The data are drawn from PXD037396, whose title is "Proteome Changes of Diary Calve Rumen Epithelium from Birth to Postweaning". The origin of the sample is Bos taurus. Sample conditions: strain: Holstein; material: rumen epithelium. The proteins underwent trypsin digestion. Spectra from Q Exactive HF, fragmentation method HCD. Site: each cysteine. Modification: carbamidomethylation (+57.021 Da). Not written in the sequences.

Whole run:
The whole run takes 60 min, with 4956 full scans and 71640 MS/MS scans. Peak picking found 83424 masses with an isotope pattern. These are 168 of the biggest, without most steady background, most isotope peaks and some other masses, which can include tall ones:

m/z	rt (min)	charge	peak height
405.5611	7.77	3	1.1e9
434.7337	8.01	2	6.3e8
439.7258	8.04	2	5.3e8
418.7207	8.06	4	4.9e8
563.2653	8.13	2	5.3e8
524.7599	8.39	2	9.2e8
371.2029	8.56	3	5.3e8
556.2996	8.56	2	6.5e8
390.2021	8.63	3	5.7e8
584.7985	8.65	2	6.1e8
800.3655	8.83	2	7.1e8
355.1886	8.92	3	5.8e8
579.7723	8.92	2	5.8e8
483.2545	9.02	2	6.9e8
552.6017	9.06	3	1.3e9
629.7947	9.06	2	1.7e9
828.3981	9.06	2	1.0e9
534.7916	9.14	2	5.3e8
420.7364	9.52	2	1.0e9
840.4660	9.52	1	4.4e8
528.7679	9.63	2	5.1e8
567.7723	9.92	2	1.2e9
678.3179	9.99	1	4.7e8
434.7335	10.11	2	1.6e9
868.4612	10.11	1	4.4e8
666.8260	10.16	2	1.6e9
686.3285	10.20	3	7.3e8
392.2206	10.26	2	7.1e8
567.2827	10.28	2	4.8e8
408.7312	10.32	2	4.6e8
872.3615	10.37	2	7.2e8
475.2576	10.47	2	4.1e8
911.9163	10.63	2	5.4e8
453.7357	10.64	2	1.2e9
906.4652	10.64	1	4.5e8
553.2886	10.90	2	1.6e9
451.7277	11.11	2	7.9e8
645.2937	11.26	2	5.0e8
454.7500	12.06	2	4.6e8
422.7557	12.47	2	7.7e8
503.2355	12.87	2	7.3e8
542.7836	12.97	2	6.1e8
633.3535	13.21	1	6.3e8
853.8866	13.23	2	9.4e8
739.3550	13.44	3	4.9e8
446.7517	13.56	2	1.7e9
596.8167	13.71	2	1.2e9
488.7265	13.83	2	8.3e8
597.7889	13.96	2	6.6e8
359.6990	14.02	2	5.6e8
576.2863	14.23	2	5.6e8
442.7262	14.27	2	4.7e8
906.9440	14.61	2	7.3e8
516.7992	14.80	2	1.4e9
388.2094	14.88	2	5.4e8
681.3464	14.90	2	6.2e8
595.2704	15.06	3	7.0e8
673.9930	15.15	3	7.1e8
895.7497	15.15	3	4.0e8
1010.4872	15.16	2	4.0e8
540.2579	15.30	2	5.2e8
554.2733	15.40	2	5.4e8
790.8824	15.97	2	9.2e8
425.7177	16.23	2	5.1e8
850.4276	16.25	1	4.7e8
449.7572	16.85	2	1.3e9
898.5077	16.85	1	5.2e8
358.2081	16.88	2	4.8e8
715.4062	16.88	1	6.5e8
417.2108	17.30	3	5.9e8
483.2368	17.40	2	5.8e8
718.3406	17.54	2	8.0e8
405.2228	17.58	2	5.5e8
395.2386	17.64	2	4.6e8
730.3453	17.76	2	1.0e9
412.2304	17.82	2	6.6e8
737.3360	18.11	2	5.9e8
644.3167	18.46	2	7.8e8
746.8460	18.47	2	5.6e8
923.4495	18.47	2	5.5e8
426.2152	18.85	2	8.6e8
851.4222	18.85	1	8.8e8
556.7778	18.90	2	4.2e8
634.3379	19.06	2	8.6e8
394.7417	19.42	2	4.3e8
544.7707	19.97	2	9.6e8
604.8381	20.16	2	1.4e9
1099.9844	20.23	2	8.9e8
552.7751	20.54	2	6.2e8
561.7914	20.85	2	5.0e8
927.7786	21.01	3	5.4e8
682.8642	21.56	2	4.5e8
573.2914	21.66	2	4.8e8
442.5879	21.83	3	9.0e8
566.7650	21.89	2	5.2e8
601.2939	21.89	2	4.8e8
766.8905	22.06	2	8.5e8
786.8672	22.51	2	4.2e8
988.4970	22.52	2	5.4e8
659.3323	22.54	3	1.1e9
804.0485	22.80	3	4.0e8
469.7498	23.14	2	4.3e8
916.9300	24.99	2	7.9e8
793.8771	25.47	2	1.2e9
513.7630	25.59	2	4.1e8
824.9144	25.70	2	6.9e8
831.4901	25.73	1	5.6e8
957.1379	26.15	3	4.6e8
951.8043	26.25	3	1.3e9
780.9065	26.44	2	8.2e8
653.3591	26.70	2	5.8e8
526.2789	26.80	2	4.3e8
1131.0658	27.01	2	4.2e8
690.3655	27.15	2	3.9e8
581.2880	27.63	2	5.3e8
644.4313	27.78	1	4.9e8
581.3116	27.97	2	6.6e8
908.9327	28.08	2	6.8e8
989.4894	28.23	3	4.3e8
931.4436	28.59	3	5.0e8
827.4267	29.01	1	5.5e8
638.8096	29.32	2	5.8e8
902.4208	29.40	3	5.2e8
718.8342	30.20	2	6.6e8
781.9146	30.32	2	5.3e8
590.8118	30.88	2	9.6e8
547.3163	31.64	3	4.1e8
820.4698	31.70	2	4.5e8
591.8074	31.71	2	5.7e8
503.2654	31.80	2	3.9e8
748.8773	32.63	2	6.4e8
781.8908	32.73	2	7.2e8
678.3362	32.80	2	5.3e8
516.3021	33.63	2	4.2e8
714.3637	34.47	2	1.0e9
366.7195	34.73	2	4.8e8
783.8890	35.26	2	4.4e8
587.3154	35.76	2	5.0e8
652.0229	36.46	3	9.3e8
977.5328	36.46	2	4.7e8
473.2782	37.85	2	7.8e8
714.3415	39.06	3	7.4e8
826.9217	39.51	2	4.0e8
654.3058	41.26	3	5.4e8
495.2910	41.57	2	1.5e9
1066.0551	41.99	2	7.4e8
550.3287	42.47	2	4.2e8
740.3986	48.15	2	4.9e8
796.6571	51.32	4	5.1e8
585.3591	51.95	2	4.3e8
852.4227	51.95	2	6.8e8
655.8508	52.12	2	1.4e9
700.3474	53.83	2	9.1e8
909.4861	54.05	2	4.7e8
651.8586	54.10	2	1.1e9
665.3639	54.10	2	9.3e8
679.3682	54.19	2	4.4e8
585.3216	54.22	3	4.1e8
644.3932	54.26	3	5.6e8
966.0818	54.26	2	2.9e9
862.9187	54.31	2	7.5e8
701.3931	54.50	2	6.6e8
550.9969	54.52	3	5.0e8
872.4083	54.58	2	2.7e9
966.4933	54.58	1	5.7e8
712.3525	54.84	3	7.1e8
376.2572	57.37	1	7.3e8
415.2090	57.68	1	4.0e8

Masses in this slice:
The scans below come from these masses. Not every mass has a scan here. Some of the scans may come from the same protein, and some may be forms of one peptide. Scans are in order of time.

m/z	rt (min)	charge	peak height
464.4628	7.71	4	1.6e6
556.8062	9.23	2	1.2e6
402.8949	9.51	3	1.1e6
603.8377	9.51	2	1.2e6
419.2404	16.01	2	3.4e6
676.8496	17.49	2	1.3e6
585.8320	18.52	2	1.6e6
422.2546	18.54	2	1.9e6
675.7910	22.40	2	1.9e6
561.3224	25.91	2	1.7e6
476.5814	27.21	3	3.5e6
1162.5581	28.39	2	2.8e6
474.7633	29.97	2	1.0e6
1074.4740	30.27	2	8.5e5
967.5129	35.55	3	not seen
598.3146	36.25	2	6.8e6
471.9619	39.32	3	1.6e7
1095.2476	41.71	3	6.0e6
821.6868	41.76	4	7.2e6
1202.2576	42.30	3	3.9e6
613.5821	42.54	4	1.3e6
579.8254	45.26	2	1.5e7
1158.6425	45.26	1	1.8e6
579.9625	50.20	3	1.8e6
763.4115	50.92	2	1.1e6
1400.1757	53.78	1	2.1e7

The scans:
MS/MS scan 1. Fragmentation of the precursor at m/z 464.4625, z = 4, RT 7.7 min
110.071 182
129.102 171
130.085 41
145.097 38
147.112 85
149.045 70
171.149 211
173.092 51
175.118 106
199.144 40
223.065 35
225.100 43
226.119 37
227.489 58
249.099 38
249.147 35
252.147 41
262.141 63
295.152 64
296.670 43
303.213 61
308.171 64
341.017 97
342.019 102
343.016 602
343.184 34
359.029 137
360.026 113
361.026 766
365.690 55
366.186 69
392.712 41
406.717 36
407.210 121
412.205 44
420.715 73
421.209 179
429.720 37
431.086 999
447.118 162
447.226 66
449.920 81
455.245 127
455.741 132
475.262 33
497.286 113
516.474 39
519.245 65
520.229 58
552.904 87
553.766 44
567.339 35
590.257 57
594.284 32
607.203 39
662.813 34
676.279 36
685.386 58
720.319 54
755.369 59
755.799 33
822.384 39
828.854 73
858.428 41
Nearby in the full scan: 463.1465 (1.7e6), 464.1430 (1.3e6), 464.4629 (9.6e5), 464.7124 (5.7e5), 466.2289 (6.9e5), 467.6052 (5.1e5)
Best candidate: VVGCDHHLDSSKEEDK (prob. 90%)
Annotated peaks: 147.112 y1; 262.141 y2; 520.229 y4; 822.384 y7; 594.284 y10++; 662.813 y11++; 720.319 y12++; 828.854 y14++; 552.904 y14+++; 199.144 b2; 129.102 y1-H2O; 130.085 y1-NH3; 171.149 a2; 110.071 immonium H

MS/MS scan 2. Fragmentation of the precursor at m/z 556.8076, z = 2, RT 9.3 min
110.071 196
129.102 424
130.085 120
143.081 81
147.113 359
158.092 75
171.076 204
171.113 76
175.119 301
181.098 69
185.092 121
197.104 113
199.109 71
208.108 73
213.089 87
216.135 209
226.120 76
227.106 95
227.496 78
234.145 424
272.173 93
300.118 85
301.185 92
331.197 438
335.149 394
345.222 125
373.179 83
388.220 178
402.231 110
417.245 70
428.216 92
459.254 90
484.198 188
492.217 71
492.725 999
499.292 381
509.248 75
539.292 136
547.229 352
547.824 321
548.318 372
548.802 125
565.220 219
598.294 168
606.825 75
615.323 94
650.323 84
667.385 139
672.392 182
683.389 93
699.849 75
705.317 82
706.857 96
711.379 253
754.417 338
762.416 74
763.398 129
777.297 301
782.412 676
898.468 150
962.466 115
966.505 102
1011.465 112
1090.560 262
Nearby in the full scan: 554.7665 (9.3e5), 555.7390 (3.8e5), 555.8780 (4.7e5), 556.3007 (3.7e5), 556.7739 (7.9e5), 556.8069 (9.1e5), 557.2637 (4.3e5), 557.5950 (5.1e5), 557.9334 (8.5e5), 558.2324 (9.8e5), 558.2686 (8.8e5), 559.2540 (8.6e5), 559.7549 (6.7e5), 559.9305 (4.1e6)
Best candidate: DTRPGAIAPSK (prob. 99%)
Annotated peaks: 147.113 y1; 234.145 y2; 331.197 y3; 402.231 y4; 499.292 y10++; 373.179 b3; 598.294 b6; 711.379 b7; 782.412 b8; 966.505 b10; 129.102 y1-H2O; 130.085 y1-NH3; 216.135 y2-H2O; 509.248 b5-H2O; 754.417 a8; 226.120 PGA internal

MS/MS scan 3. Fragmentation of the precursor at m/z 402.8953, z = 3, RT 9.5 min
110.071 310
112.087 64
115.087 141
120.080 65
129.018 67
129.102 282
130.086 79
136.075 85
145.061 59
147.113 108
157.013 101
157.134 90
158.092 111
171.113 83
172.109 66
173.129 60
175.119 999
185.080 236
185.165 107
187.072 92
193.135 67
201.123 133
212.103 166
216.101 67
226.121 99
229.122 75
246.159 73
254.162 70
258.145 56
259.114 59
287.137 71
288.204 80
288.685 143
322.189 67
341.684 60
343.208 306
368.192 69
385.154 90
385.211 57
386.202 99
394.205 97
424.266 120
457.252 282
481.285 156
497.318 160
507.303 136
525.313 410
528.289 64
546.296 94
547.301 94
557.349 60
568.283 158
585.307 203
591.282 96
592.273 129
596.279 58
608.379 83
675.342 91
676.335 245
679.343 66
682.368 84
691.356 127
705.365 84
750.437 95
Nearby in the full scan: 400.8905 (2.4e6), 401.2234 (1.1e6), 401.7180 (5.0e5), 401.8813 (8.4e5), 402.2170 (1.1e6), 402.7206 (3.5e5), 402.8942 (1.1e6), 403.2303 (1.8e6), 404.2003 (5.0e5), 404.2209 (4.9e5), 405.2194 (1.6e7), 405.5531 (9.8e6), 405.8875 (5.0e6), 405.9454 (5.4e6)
Best candidate: RPLGTPQNPAR (prob. 99%)
Annotated peaks: 175.119 y1; 246.159 y2; 343.208 y3; 172.109 y3++; 457.252 y4; 585.307 y5; 682.368 y6; 341.684 y6++; 254.162 b2; 424.266 b4; 525.313 b5; 750.437 b7; 158.092 y1-NH3; 568.283 y5-NH3; 507.303 b5-H2O; 497.318 a5; 112.087 immonium R-NH3

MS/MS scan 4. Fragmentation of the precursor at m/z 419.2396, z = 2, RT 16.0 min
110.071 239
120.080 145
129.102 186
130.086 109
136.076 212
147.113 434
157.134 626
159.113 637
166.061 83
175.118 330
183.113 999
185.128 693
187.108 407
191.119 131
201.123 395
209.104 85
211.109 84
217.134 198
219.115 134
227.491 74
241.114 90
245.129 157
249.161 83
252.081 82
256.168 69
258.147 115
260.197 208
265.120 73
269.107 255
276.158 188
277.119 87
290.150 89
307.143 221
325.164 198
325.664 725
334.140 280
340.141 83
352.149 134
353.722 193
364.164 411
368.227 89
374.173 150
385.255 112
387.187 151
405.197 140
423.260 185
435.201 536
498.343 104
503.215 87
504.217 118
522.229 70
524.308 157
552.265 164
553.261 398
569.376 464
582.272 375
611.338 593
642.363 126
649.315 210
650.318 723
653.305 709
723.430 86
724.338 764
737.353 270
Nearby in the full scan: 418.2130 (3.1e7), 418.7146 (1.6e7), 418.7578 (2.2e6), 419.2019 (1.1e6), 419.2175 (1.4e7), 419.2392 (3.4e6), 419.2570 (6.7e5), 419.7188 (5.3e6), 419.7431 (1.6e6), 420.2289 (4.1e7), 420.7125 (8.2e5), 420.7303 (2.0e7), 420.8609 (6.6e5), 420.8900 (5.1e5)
Best candidate: MHAIPLR (prob. 90%)
Annotated peaks: 175.118 y1; 385.255 y3; 498.343 y4; 569.376 y5; 353.722 y6++; 269.107 b2; 340.141 b3; 368.227 y3-NH3; 241.114 a2; 110.071 immonium H

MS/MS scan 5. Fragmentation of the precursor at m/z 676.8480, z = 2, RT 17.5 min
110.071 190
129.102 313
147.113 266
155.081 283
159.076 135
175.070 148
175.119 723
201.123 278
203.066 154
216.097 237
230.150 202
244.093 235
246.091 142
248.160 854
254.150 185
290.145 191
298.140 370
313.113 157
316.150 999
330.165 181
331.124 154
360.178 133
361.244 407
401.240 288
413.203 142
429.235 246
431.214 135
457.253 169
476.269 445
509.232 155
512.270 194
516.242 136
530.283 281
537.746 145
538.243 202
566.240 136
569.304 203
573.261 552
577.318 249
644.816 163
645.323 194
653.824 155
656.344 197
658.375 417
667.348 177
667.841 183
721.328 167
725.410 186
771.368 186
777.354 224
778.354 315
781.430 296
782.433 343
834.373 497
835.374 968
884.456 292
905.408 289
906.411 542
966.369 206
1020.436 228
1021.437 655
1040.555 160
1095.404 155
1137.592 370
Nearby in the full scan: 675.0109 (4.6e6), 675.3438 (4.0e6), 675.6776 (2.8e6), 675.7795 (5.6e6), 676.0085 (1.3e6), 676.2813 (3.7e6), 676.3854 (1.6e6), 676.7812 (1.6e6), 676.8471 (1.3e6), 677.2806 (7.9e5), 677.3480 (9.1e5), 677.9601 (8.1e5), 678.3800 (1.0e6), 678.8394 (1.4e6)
Best candidate: SQPGVLDAQPGQR (prob. 99%)
Annotated peaks: 175.119 y1; 457.253 y4; 656.344 y6; 771.368 y7; 884.456 y8; 1040.555 y10; 1137.592 y11; 569.304 y11++; 216.097 b2; 512.270 y10-NH3++; 667.841 p-H2O++
Likely also present: DSQDAGGFGPEDR/2 at m/z 675.78, with 203.066 b2; 290.145 y2; 331.124 b3; 516.242 y4; 573.261 y5; 777.354 y7; 834.373 y8; 905.408 y9; 1020.436 y10

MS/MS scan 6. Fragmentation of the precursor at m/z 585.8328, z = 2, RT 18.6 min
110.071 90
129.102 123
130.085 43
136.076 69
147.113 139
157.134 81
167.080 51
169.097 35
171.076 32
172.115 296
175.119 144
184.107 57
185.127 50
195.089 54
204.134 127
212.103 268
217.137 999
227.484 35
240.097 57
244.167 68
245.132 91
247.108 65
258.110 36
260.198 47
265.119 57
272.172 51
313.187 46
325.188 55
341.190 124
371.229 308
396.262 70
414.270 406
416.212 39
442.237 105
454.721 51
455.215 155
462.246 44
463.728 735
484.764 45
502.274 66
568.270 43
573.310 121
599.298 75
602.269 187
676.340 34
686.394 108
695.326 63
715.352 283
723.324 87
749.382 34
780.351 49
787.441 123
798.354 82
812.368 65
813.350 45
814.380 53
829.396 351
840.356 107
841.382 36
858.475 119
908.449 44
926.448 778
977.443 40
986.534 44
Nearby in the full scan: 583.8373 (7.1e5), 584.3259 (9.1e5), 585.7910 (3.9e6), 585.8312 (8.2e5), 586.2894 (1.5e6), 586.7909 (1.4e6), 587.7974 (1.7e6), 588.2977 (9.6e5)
Best candidate: ALQATLAAQQR (prob. 90%)
Annotated peaks: 175.119 y1; 502.274 y4; 573.310 y5; 686.394 y6; 787.441 y7; 858.475 y8; 986.534 y9; 185.127 b2; 313.187 b3; 484.764 y9-H2O++; 157.134 a2

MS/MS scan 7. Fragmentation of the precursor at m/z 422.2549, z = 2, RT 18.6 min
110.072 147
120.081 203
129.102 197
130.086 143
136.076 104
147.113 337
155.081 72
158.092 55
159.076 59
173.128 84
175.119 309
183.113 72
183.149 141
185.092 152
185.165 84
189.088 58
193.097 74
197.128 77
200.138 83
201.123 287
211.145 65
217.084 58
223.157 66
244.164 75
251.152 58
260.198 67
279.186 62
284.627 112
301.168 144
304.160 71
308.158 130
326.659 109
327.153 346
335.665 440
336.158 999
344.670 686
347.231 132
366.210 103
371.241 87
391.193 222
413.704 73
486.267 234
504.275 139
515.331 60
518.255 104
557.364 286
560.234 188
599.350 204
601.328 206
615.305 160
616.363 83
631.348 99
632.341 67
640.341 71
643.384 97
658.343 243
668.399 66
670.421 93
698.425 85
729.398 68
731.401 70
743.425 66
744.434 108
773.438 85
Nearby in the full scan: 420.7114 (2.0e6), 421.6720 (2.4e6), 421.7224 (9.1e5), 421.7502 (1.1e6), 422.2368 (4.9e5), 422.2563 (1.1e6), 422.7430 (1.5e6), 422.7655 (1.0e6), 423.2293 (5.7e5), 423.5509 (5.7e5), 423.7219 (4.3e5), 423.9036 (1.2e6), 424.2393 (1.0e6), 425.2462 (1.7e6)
Best candidate: VTQINLR (prob. 90%)
Annotated peaks: 175.119 y1; 515.331 y4; 643.384 y5; 744.434 y6; 201.123 b2; 158.092 y1-NH3; 183.113 b2-H2O; 173.128 a2

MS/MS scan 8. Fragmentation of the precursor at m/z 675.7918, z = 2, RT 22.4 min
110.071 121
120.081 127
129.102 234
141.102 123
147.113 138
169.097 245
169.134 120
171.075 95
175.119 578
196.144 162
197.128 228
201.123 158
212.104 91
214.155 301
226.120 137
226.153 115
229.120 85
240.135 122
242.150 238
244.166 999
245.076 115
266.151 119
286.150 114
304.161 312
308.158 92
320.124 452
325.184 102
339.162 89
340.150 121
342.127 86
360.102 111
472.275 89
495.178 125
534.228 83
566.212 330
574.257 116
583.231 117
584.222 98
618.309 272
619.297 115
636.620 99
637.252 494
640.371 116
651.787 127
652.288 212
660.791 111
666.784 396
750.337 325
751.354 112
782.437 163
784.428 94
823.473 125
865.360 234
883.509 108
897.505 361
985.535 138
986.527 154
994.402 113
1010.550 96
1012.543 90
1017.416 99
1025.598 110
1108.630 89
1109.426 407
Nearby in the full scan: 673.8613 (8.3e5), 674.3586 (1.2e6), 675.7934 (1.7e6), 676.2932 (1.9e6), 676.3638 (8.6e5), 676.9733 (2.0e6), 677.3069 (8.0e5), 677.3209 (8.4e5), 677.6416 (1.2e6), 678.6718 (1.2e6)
Best candidate: QLDEDLAACCR (prob. 99%)
Annotated peaks: 175.119 y1; 495.178 y3; 566.212 y4; 637.252 y5; 750.337 y6; 865.360 y7; 994.402 y8; 1109.426 y9; 242.150 b2; 339.162 b3-H2O; 340.150 b3-NH3; 583.231 b5-H2O; 584.222 b5-NH3; 214.155 a2; 666.784 p-H2O++; 360.102 DED internal

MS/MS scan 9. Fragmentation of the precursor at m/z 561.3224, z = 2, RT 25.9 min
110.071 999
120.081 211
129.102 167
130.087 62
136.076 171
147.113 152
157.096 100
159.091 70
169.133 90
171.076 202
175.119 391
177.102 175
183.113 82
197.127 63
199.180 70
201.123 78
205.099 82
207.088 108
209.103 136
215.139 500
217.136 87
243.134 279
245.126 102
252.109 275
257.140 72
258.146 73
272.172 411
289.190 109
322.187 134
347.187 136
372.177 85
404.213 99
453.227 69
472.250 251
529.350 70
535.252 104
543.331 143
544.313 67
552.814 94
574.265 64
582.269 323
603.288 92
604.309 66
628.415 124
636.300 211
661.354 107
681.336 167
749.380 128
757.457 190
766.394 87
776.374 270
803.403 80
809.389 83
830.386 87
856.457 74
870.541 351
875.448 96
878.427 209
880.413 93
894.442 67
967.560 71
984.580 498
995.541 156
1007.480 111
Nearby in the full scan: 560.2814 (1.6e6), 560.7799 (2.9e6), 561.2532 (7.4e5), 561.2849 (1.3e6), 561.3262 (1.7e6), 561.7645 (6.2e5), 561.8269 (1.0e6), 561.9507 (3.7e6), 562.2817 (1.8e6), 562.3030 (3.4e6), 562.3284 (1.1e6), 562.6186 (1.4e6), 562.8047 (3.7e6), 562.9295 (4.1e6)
Best candidate: HNLEVLIQR (prob. 80%); alternatively HNLEIVIQR (prob. 15%)
More than one sequence is compatible with the scan.
Annotated peaks, assuming the first: 175.119 y1; 529.350 y4; 628.415 y5; 757.457 y6; 870.541 y7; 984.580 y8; 252.109 b2; 967.560 y8-NH3; 347.187 b3-H2O; 552.814 p-NH3++; 110.071 immonium H
Likely also present: LEELTMDAAK/2 at m/z 560.78, with 147.113 y1; 243.134 b2; 289.190 y3; 372.177 b3; 404.213 y4; 535.252 y5; 636.300 y6; 878.427 y8

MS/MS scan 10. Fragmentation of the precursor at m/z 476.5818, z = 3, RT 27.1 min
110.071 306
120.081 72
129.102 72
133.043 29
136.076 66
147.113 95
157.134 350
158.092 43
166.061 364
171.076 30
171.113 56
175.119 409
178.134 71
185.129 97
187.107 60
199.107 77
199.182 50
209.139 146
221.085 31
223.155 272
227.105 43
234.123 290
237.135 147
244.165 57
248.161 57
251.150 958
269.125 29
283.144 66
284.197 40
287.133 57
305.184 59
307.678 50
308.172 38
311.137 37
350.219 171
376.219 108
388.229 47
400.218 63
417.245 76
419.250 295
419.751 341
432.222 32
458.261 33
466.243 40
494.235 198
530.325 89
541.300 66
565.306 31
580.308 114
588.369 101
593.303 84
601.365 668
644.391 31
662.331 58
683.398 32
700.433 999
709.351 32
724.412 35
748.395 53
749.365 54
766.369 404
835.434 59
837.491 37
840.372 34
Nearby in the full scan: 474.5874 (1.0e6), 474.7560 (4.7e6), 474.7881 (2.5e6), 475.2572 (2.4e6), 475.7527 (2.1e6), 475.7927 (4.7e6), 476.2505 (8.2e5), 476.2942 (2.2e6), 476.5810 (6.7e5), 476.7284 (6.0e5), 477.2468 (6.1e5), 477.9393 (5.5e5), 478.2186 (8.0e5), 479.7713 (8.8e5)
Best candidate: HLGGEVSCLVAGTK (prob. 98%)
Annotated peaks: 147.113 y1; 248.161 y2; 305.184 y3; 376.219 y4; 588.369 y6; 748.395 y7; 835.434 y8; 251.150 b2; 308.172 b3; 494.235 b5; 593.303 b6; 840.372 b8; 129.102 y1-H2O; 458.261 y5-NH3; 662.331 b7-H2O; 223.155 a2; 466.243 a5; 565.306 a6; 284.197 LVA internal; 110.071 immonium H; 133.043 immonium C(cam)
Likely also present: LHVAILER/2 at m/z 475.79, with 175.119 y1; 350.219 b3; 417.245 y3; 601.365 y5; 700.433 y6; 837.491 y7

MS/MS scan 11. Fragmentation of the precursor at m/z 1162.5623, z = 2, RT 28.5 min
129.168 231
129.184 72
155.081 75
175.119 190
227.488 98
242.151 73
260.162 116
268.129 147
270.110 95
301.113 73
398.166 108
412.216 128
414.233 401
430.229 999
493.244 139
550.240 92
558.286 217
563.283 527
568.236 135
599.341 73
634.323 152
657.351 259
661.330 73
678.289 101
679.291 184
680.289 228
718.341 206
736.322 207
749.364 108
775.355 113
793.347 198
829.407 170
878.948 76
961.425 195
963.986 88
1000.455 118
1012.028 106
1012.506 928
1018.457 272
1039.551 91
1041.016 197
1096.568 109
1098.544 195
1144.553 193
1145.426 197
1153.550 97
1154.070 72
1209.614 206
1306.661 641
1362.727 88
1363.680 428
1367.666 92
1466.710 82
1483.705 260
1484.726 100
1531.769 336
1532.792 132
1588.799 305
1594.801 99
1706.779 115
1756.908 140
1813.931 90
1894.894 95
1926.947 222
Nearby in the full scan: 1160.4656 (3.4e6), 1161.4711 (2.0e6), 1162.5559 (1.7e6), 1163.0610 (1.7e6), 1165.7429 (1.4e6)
Best candidate: (+26.02)-GPSGAPGADGPQGPPGGIGNPGAVGEK (prob. 30%)
Annotated peaks: 657.351 y7; 1306.661 y15; 1531.769 y17; 1588.799 y18; 268.129 b3; 493.244 b6; 736.322 b9; 793.347 b10; 1018.457 b12; 414.233 y4-H2O; 878.948 y20-H2O++; 1000.455 b12-H2O; 1153.550 p-H2O++; 1154.070 p-NH3++; 301.113 GADG internal; 398.166 DGPQ internal

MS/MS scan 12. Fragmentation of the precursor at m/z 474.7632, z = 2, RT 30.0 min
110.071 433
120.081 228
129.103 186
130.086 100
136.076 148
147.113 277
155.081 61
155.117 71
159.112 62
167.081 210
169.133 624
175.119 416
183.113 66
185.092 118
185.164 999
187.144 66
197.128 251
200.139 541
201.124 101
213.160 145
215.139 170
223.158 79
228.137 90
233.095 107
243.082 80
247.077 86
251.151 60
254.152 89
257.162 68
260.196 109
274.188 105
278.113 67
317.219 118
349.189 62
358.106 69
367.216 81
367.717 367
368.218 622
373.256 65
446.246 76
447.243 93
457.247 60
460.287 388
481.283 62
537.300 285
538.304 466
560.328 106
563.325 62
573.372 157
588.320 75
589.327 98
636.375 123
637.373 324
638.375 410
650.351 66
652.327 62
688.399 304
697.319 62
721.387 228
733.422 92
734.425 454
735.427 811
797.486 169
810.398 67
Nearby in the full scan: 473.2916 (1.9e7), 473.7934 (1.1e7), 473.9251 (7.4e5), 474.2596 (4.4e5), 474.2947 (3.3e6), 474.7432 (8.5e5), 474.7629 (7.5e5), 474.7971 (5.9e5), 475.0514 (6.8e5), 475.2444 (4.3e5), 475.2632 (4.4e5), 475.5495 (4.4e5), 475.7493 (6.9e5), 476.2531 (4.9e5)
Best candidate: NIASTLMAK (prob. 90%)
Annotated peaks: 147.113 y1; 349.189 y3; 563.325 y5; 650.351 y6; 721.387 y7; 228.137 b2; 129.103 y1-H2O; 130.086 y1-NH3; 201.124 y2-NH3; 200.139 a2
Likely also present: LVPVGYGIK/2 at m/z 473.29, with 213.160 b2; 260.196 y2; 317.219 y3; 537.300 y5; 636.375 y6; 733.422 y7

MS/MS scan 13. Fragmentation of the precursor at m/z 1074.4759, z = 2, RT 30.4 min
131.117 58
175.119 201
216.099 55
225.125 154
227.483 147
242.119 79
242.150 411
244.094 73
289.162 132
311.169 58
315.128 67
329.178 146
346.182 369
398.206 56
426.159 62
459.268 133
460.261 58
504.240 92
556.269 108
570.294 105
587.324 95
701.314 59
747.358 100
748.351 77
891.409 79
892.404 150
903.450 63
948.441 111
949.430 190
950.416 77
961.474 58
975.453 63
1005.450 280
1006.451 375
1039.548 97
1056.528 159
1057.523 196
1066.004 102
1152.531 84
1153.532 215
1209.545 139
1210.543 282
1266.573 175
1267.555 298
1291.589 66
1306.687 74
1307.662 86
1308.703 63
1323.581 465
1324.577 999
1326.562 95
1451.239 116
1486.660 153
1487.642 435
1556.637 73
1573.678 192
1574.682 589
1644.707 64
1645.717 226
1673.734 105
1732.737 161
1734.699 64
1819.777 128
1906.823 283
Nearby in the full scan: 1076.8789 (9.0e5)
Best candidate: unidentified

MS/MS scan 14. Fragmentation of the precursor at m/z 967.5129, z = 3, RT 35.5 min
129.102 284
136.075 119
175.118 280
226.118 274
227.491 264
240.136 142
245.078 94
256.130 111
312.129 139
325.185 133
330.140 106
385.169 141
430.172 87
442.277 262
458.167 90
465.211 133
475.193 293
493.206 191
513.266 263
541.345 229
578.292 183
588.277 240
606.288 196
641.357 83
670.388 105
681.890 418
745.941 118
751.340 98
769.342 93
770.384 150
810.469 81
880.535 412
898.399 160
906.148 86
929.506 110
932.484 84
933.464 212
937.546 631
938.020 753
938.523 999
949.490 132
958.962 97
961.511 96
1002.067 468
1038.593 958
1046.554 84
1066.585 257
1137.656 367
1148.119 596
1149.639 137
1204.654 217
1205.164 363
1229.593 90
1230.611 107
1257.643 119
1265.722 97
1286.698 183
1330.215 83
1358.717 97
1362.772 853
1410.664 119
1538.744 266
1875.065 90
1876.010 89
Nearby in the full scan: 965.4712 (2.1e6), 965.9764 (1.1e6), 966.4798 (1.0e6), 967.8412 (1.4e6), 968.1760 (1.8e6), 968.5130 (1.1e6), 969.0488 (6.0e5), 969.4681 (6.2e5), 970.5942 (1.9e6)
Best candidate: GGAGSYIYEKPSAEKPQVTGPIEVPVAR (prob. 99%)
Annotated peaks: 175.118 y1; 442.277 y4; 541.345 y5; 670.388 y6; 880.535 y8; 937.546 y9; 1038.593 y10; 1137.656 y11; 1265.722 y12; 1362.772 y13; 681.890 y13++; 745.941 y14++; 938.020 y18++; 1002.067 y19++; 1066.585 y20++; 1148.119 y21++; 1204.654 y22++; 330.140 b5; 493.206 b6; 606.288 b7; 769.342 b8; 898.399 b9; 1410.664 b14; 1538.744 b15; 929.506 y18-NH3++; 312.129 b5-H2O; 475.193 b6-H2O; 588.277 b7-H2O; 751.340 b8-H2O; 465.211 a6; 578.292 a7; 961.511 p-H2O+++; 226.118 PQ internal; 256.130 PSA internal; 325.185 PQV internal; 385.169 PSAE internal; 513.266 PSAEK internal; 136.075 immonium Y; 938.523 y18++ M+1; 1205.164 y22++ M+1

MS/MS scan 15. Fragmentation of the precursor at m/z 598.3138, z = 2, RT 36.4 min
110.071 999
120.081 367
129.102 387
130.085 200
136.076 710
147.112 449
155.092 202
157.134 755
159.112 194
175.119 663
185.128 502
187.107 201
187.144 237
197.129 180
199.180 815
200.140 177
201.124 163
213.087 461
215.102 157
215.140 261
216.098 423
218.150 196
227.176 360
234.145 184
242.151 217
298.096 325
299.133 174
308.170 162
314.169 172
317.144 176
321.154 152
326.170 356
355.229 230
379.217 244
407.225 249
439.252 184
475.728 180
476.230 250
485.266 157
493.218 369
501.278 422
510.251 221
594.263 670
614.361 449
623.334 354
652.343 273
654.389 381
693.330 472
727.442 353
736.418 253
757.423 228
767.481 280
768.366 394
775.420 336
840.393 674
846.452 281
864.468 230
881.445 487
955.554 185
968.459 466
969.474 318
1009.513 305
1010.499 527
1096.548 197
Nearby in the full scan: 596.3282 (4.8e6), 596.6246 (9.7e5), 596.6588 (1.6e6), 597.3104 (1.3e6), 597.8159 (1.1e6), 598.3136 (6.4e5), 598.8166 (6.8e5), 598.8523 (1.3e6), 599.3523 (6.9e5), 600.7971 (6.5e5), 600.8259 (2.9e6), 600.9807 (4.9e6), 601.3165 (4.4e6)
Best candidate: VSYASLVDVDK (prob. 99%)
Annotated peaks: 147.112 y1; 476.230 y4; 775.420 y7; 846.452 y8; 1009.513 y9; 1096.548 y10; 187.107 b2; 129.102 y1-H2O; 130.085 y1-NH3; 159.112 a2; 136.076 immonium Y

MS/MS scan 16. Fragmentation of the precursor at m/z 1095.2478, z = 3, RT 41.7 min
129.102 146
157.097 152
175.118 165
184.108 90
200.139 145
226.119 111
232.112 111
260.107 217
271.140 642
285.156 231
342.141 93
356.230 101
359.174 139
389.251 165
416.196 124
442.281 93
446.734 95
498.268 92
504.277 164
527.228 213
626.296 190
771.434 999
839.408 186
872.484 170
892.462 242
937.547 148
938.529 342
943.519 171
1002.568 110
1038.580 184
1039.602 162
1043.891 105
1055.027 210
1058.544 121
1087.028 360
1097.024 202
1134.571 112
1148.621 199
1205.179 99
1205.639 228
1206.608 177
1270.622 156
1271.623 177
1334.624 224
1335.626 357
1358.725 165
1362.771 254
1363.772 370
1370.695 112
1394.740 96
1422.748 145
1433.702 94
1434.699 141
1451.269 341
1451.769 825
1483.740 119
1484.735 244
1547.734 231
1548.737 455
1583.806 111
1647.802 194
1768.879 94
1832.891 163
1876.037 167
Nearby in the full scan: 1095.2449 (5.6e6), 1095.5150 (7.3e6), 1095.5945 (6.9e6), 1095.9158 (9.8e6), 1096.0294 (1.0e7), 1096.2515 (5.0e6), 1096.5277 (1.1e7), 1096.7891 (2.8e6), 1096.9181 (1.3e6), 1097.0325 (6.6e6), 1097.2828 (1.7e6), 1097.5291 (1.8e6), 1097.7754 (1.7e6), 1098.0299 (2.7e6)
Relative to scan 14, this peptide measures about 383.20 Da heavier. The peaks in common include scan 14's y1, y4, y9, y10 and y13.
Best candidate: GVNIGGAGSYIYEKPSAEKPQVTGPIEVPVAR (prob. 90%)
Annotated peaks: 175.118 y1; 442.281 y4; 937.547 y9; 1038.580 y10; 1362.771 y13; 157.097 b2; 271.140 b3; 498.268 b6; 1134.571 b12-H2O; 1647.802 b17-NH3; 129.102 a2; 1363.772 y13 M+1
Likely also present: QMVGQVNVEM(+15.99)DATPGIDLTR/2 at m/z 1095.52, with 260.107 b2; 359.174 b3; 389.251 y3; 416.196 b4; 504.277 y4; 771.434 y7; 872.484 y8; 943.519 y9; 1058.544 y10; 1334.624 y12; 1433.702 y13; 1547.734 y14

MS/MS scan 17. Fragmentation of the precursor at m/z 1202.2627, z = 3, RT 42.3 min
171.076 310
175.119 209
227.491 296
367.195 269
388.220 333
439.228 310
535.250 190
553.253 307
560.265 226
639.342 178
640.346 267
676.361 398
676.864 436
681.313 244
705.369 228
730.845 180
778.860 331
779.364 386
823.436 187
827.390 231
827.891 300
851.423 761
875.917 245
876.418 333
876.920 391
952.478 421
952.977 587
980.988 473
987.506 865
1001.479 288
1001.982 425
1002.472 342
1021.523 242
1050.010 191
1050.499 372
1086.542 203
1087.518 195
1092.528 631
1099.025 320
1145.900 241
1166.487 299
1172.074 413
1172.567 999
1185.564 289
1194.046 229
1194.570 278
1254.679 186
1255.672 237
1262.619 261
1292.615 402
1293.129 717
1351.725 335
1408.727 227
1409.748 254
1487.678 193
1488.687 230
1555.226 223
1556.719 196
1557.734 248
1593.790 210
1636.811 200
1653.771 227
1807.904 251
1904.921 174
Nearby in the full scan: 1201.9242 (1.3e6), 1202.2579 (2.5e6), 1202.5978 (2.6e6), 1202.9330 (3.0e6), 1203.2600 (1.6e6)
Best candidate: unidentified

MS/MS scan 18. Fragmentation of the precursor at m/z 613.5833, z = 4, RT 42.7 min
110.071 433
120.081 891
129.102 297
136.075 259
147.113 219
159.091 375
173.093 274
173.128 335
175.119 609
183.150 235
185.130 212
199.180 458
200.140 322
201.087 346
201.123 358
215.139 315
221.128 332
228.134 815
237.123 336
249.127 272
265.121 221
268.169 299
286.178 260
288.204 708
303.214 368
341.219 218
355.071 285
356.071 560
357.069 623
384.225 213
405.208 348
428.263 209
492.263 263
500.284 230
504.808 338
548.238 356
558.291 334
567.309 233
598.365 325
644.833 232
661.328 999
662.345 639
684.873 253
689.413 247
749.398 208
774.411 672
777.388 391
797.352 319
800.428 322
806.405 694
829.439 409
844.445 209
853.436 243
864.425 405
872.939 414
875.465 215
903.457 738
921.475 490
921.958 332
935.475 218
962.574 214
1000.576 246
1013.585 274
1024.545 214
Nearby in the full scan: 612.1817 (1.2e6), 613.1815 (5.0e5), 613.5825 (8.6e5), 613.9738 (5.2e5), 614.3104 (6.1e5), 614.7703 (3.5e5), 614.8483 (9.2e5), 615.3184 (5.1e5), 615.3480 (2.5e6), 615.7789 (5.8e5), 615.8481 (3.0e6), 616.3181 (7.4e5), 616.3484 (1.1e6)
Best candidate: GVINIIPGSGGVVGQHLSEHPDIR (prob. 90%)
Annotated peaks: 175.119 y1; 288.204 y2; 500.284 y4; 644.833 y11++; 844.445 y16++; 872.939 y17++; 921.475 y18++; 384.225 b4; 864.425 y17-NH3++; 129.102 a2; 110.071 immonium H
Likely also present: RFDEILEASDGIM(+15.99)VAR/3 at m/z 613.31, with 492.263 y4; 661.328 b5; 774.411 b6; 903.457 b7

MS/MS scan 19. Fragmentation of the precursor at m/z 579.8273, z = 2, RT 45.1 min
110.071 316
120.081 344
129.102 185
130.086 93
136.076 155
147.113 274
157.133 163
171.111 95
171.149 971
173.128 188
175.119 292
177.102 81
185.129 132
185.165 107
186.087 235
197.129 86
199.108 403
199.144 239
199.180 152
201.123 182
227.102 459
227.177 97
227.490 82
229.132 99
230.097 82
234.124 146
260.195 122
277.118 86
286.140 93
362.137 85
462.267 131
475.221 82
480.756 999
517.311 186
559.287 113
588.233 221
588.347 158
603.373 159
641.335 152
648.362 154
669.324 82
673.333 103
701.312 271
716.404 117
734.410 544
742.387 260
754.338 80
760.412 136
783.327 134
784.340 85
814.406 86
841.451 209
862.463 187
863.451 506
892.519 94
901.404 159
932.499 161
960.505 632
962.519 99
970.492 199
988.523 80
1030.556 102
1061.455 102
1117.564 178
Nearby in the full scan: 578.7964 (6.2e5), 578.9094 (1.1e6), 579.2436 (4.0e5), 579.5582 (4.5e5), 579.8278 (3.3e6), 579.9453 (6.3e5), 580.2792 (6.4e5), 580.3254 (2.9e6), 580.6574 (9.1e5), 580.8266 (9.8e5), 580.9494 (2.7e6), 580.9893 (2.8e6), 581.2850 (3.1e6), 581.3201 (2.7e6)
Best candidate: VVPEMTELLK (prob. 99%)
Annotated peaks: 147.113 y1; 260.195 y2; 603.373 y5; 734.410 y6; 863.451 y7; 960.505 y8; 480.756 y8++; 199.144 b2; 129.102 y1-H2O; 130.086 y1-NH3; 716.404 y6-H2O; 171.149 a2; 362.137 EMT internal; 475.221 MTEL internal; 588.233 PEMTE internal; 701.312 PEMTEL internal

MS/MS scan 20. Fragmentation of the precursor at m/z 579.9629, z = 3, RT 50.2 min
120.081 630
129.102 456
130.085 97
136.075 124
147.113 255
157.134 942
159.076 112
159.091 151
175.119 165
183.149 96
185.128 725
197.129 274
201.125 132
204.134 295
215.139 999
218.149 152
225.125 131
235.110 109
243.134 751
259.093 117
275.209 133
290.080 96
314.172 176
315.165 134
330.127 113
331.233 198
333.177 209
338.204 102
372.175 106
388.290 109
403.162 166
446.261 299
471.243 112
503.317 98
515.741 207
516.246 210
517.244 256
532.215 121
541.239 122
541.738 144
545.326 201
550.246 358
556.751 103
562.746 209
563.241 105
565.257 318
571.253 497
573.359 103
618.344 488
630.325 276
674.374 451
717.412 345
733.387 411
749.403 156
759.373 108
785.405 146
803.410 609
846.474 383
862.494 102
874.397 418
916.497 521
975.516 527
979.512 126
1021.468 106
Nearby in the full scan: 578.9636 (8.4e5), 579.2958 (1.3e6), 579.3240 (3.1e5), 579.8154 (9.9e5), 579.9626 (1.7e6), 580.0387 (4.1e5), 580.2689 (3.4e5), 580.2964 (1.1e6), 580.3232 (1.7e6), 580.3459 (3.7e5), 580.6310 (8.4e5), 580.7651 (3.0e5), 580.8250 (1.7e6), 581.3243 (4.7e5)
Best candidate: KLCDLEDFVDDLKK (prob. 99%)
Annotated peaks: 147.113 y1; 275.209 y2; 388.290 y3; 503.317 y4; 618.344 y5; 717.412 y6; 979.512 y8; 517.244 b4; 630.325 b5; 759.373 b6; 874.397 b7; 1021.468 b8; 129.102 y1-H2O; 130.085 y1-NH3; 846.474 y7-H2O; 330.127 VDD internal; 120.081 immonium F

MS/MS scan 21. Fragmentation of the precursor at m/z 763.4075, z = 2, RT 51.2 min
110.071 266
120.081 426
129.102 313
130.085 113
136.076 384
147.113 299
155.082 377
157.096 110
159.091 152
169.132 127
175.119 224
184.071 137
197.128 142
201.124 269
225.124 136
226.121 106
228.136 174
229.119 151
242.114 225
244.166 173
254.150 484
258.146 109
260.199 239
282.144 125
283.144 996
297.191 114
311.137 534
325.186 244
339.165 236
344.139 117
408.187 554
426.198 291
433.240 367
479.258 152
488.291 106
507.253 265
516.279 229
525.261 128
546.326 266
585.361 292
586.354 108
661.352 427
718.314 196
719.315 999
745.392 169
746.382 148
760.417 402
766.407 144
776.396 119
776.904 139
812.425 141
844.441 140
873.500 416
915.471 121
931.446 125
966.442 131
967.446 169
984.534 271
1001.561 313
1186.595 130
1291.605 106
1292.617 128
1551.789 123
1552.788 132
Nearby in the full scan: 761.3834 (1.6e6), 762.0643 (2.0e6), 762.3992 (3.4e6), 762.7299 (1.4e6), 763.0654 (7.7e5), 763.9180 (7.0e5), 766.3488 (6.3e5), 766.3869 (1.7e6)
Best candidate: (-17.03)-QLGGSVQLVDIGTQK (prob. 90%)
Annotated peaks: 147.113 y1; 433.240 y4; 546.326 y5; 661.352 y6; 760.417 y7; 873.500 y8; 1001.561 y9; 225.124 b2; 282.144 b3; 339.165 b4; 426.198 b5; 525.261 b6; 766.407 b8; 129.102 y1-H2O; 130.085 y1-NH3; 258.146 y2-NH3; 984.534 y9-NH3; 408.187 b5-H2O; 507.253 b6-H2O; 197.128 a2; 254.150 a3; 228.136 LGG internal

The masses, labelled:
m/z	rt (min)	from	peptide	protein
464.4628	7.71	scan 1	VVGCDHHLDSSKEEDK	PAPLN
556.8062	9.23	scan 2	DTRPGAIAPSK	KIAA1217 (A0A3Q1N716)
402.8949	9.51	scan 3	RPLGTPQNPAR	COL5A1
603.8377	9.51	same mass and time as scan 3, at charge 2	RPLGTPQNPAR	COL5A1
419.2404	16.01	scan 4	MHAIPLR	GNB4
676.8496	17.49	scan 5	SQPGVLDAQPGQR	PAPLN
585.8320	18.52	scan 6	ALQATLAAQQR	GPC1
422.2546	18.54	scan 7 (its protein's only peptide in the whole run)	VTQINLR	RNLS (rests on one peptide)
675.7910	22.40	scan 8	QLDEDLAACCR	CNP
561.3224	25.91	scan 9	HNLEVLIQR (uncertain)	DQA, if the peptide is right
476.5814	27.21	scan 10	HLGGEVSCLVAGTK	ETFA
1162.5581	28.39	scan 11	(+26.02)-GPSGAPGADGPQGPPGGIGNPGAVGEK (only a guess)	COL5A1, if the peptide is right
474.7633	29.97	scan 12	NIASTLMAK	PRPF6
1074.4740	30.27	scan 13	unknown	-
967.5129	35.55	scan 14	GGAGSYIYEKPSAEKPQVTGPIEVPVAR	CRIP2
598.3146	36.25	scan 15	VSYASLVDVDK	ALDH1L2
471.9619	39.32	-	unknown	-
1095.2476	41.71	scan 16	GVNIGGAGSYIYEKPSAEKPQVTGPIEVPVAR	CRIP2
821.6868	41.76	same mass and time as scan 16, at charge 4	GVNIGGAGSYIYEKPSAEKPQVTGPIEVPVAR	CRIP2
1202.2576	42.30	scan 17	unknown	-
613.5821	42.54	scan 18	GVINIIPGSGGVVGQHLSEHPDIR	ALDH1L2
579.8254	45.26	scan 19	VVPEMTELLK	ETFA
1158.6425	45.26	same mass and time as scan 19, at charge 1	VVPEMTELLK	ETFA
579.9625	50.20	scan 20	KLCDLEDFVDDLKK	KIAA1217 (A0A3Q1N716)
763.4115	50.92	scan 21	(-17.03)-QLGGSVQLVDIGTQK	CNDP2
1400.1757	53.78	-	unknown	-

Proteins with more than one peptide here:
- Scans 1 and 5: 2 peptides of Papilin (PAPLN, A0AAA9RVQ1). These scans cover residues 176-191 and 1078-1090 of its 1313 residues.
- Scans 2 and 20: 2 peptides of KIAA1217 (KIAA1217, A0A3Q1N716). These scans cover residues 724-737 and 1159-1169 of its 1937 residues.
- Scans 10 and 19: 2 peptides of Electron transfer flavoprotein subunit alpha, mitochondrial (ETFA, Q2KJE4). These scans cover residues 46-59 and 322-331 of its 333 residues.
- Scans 14 and 16: 2 peptides of Cysteine-rich protein 2 (CRIP2, Q0VFX8). These scans cover residues 66-97 of its 208 residues.
- Scans 15 and 18: 2 peptides of formyltetrahydrofolate dehydrogenase (ALDH1L2, A0AAA9T8F7). These scans cover residues 499-509 and 667-690 of its 948 residues.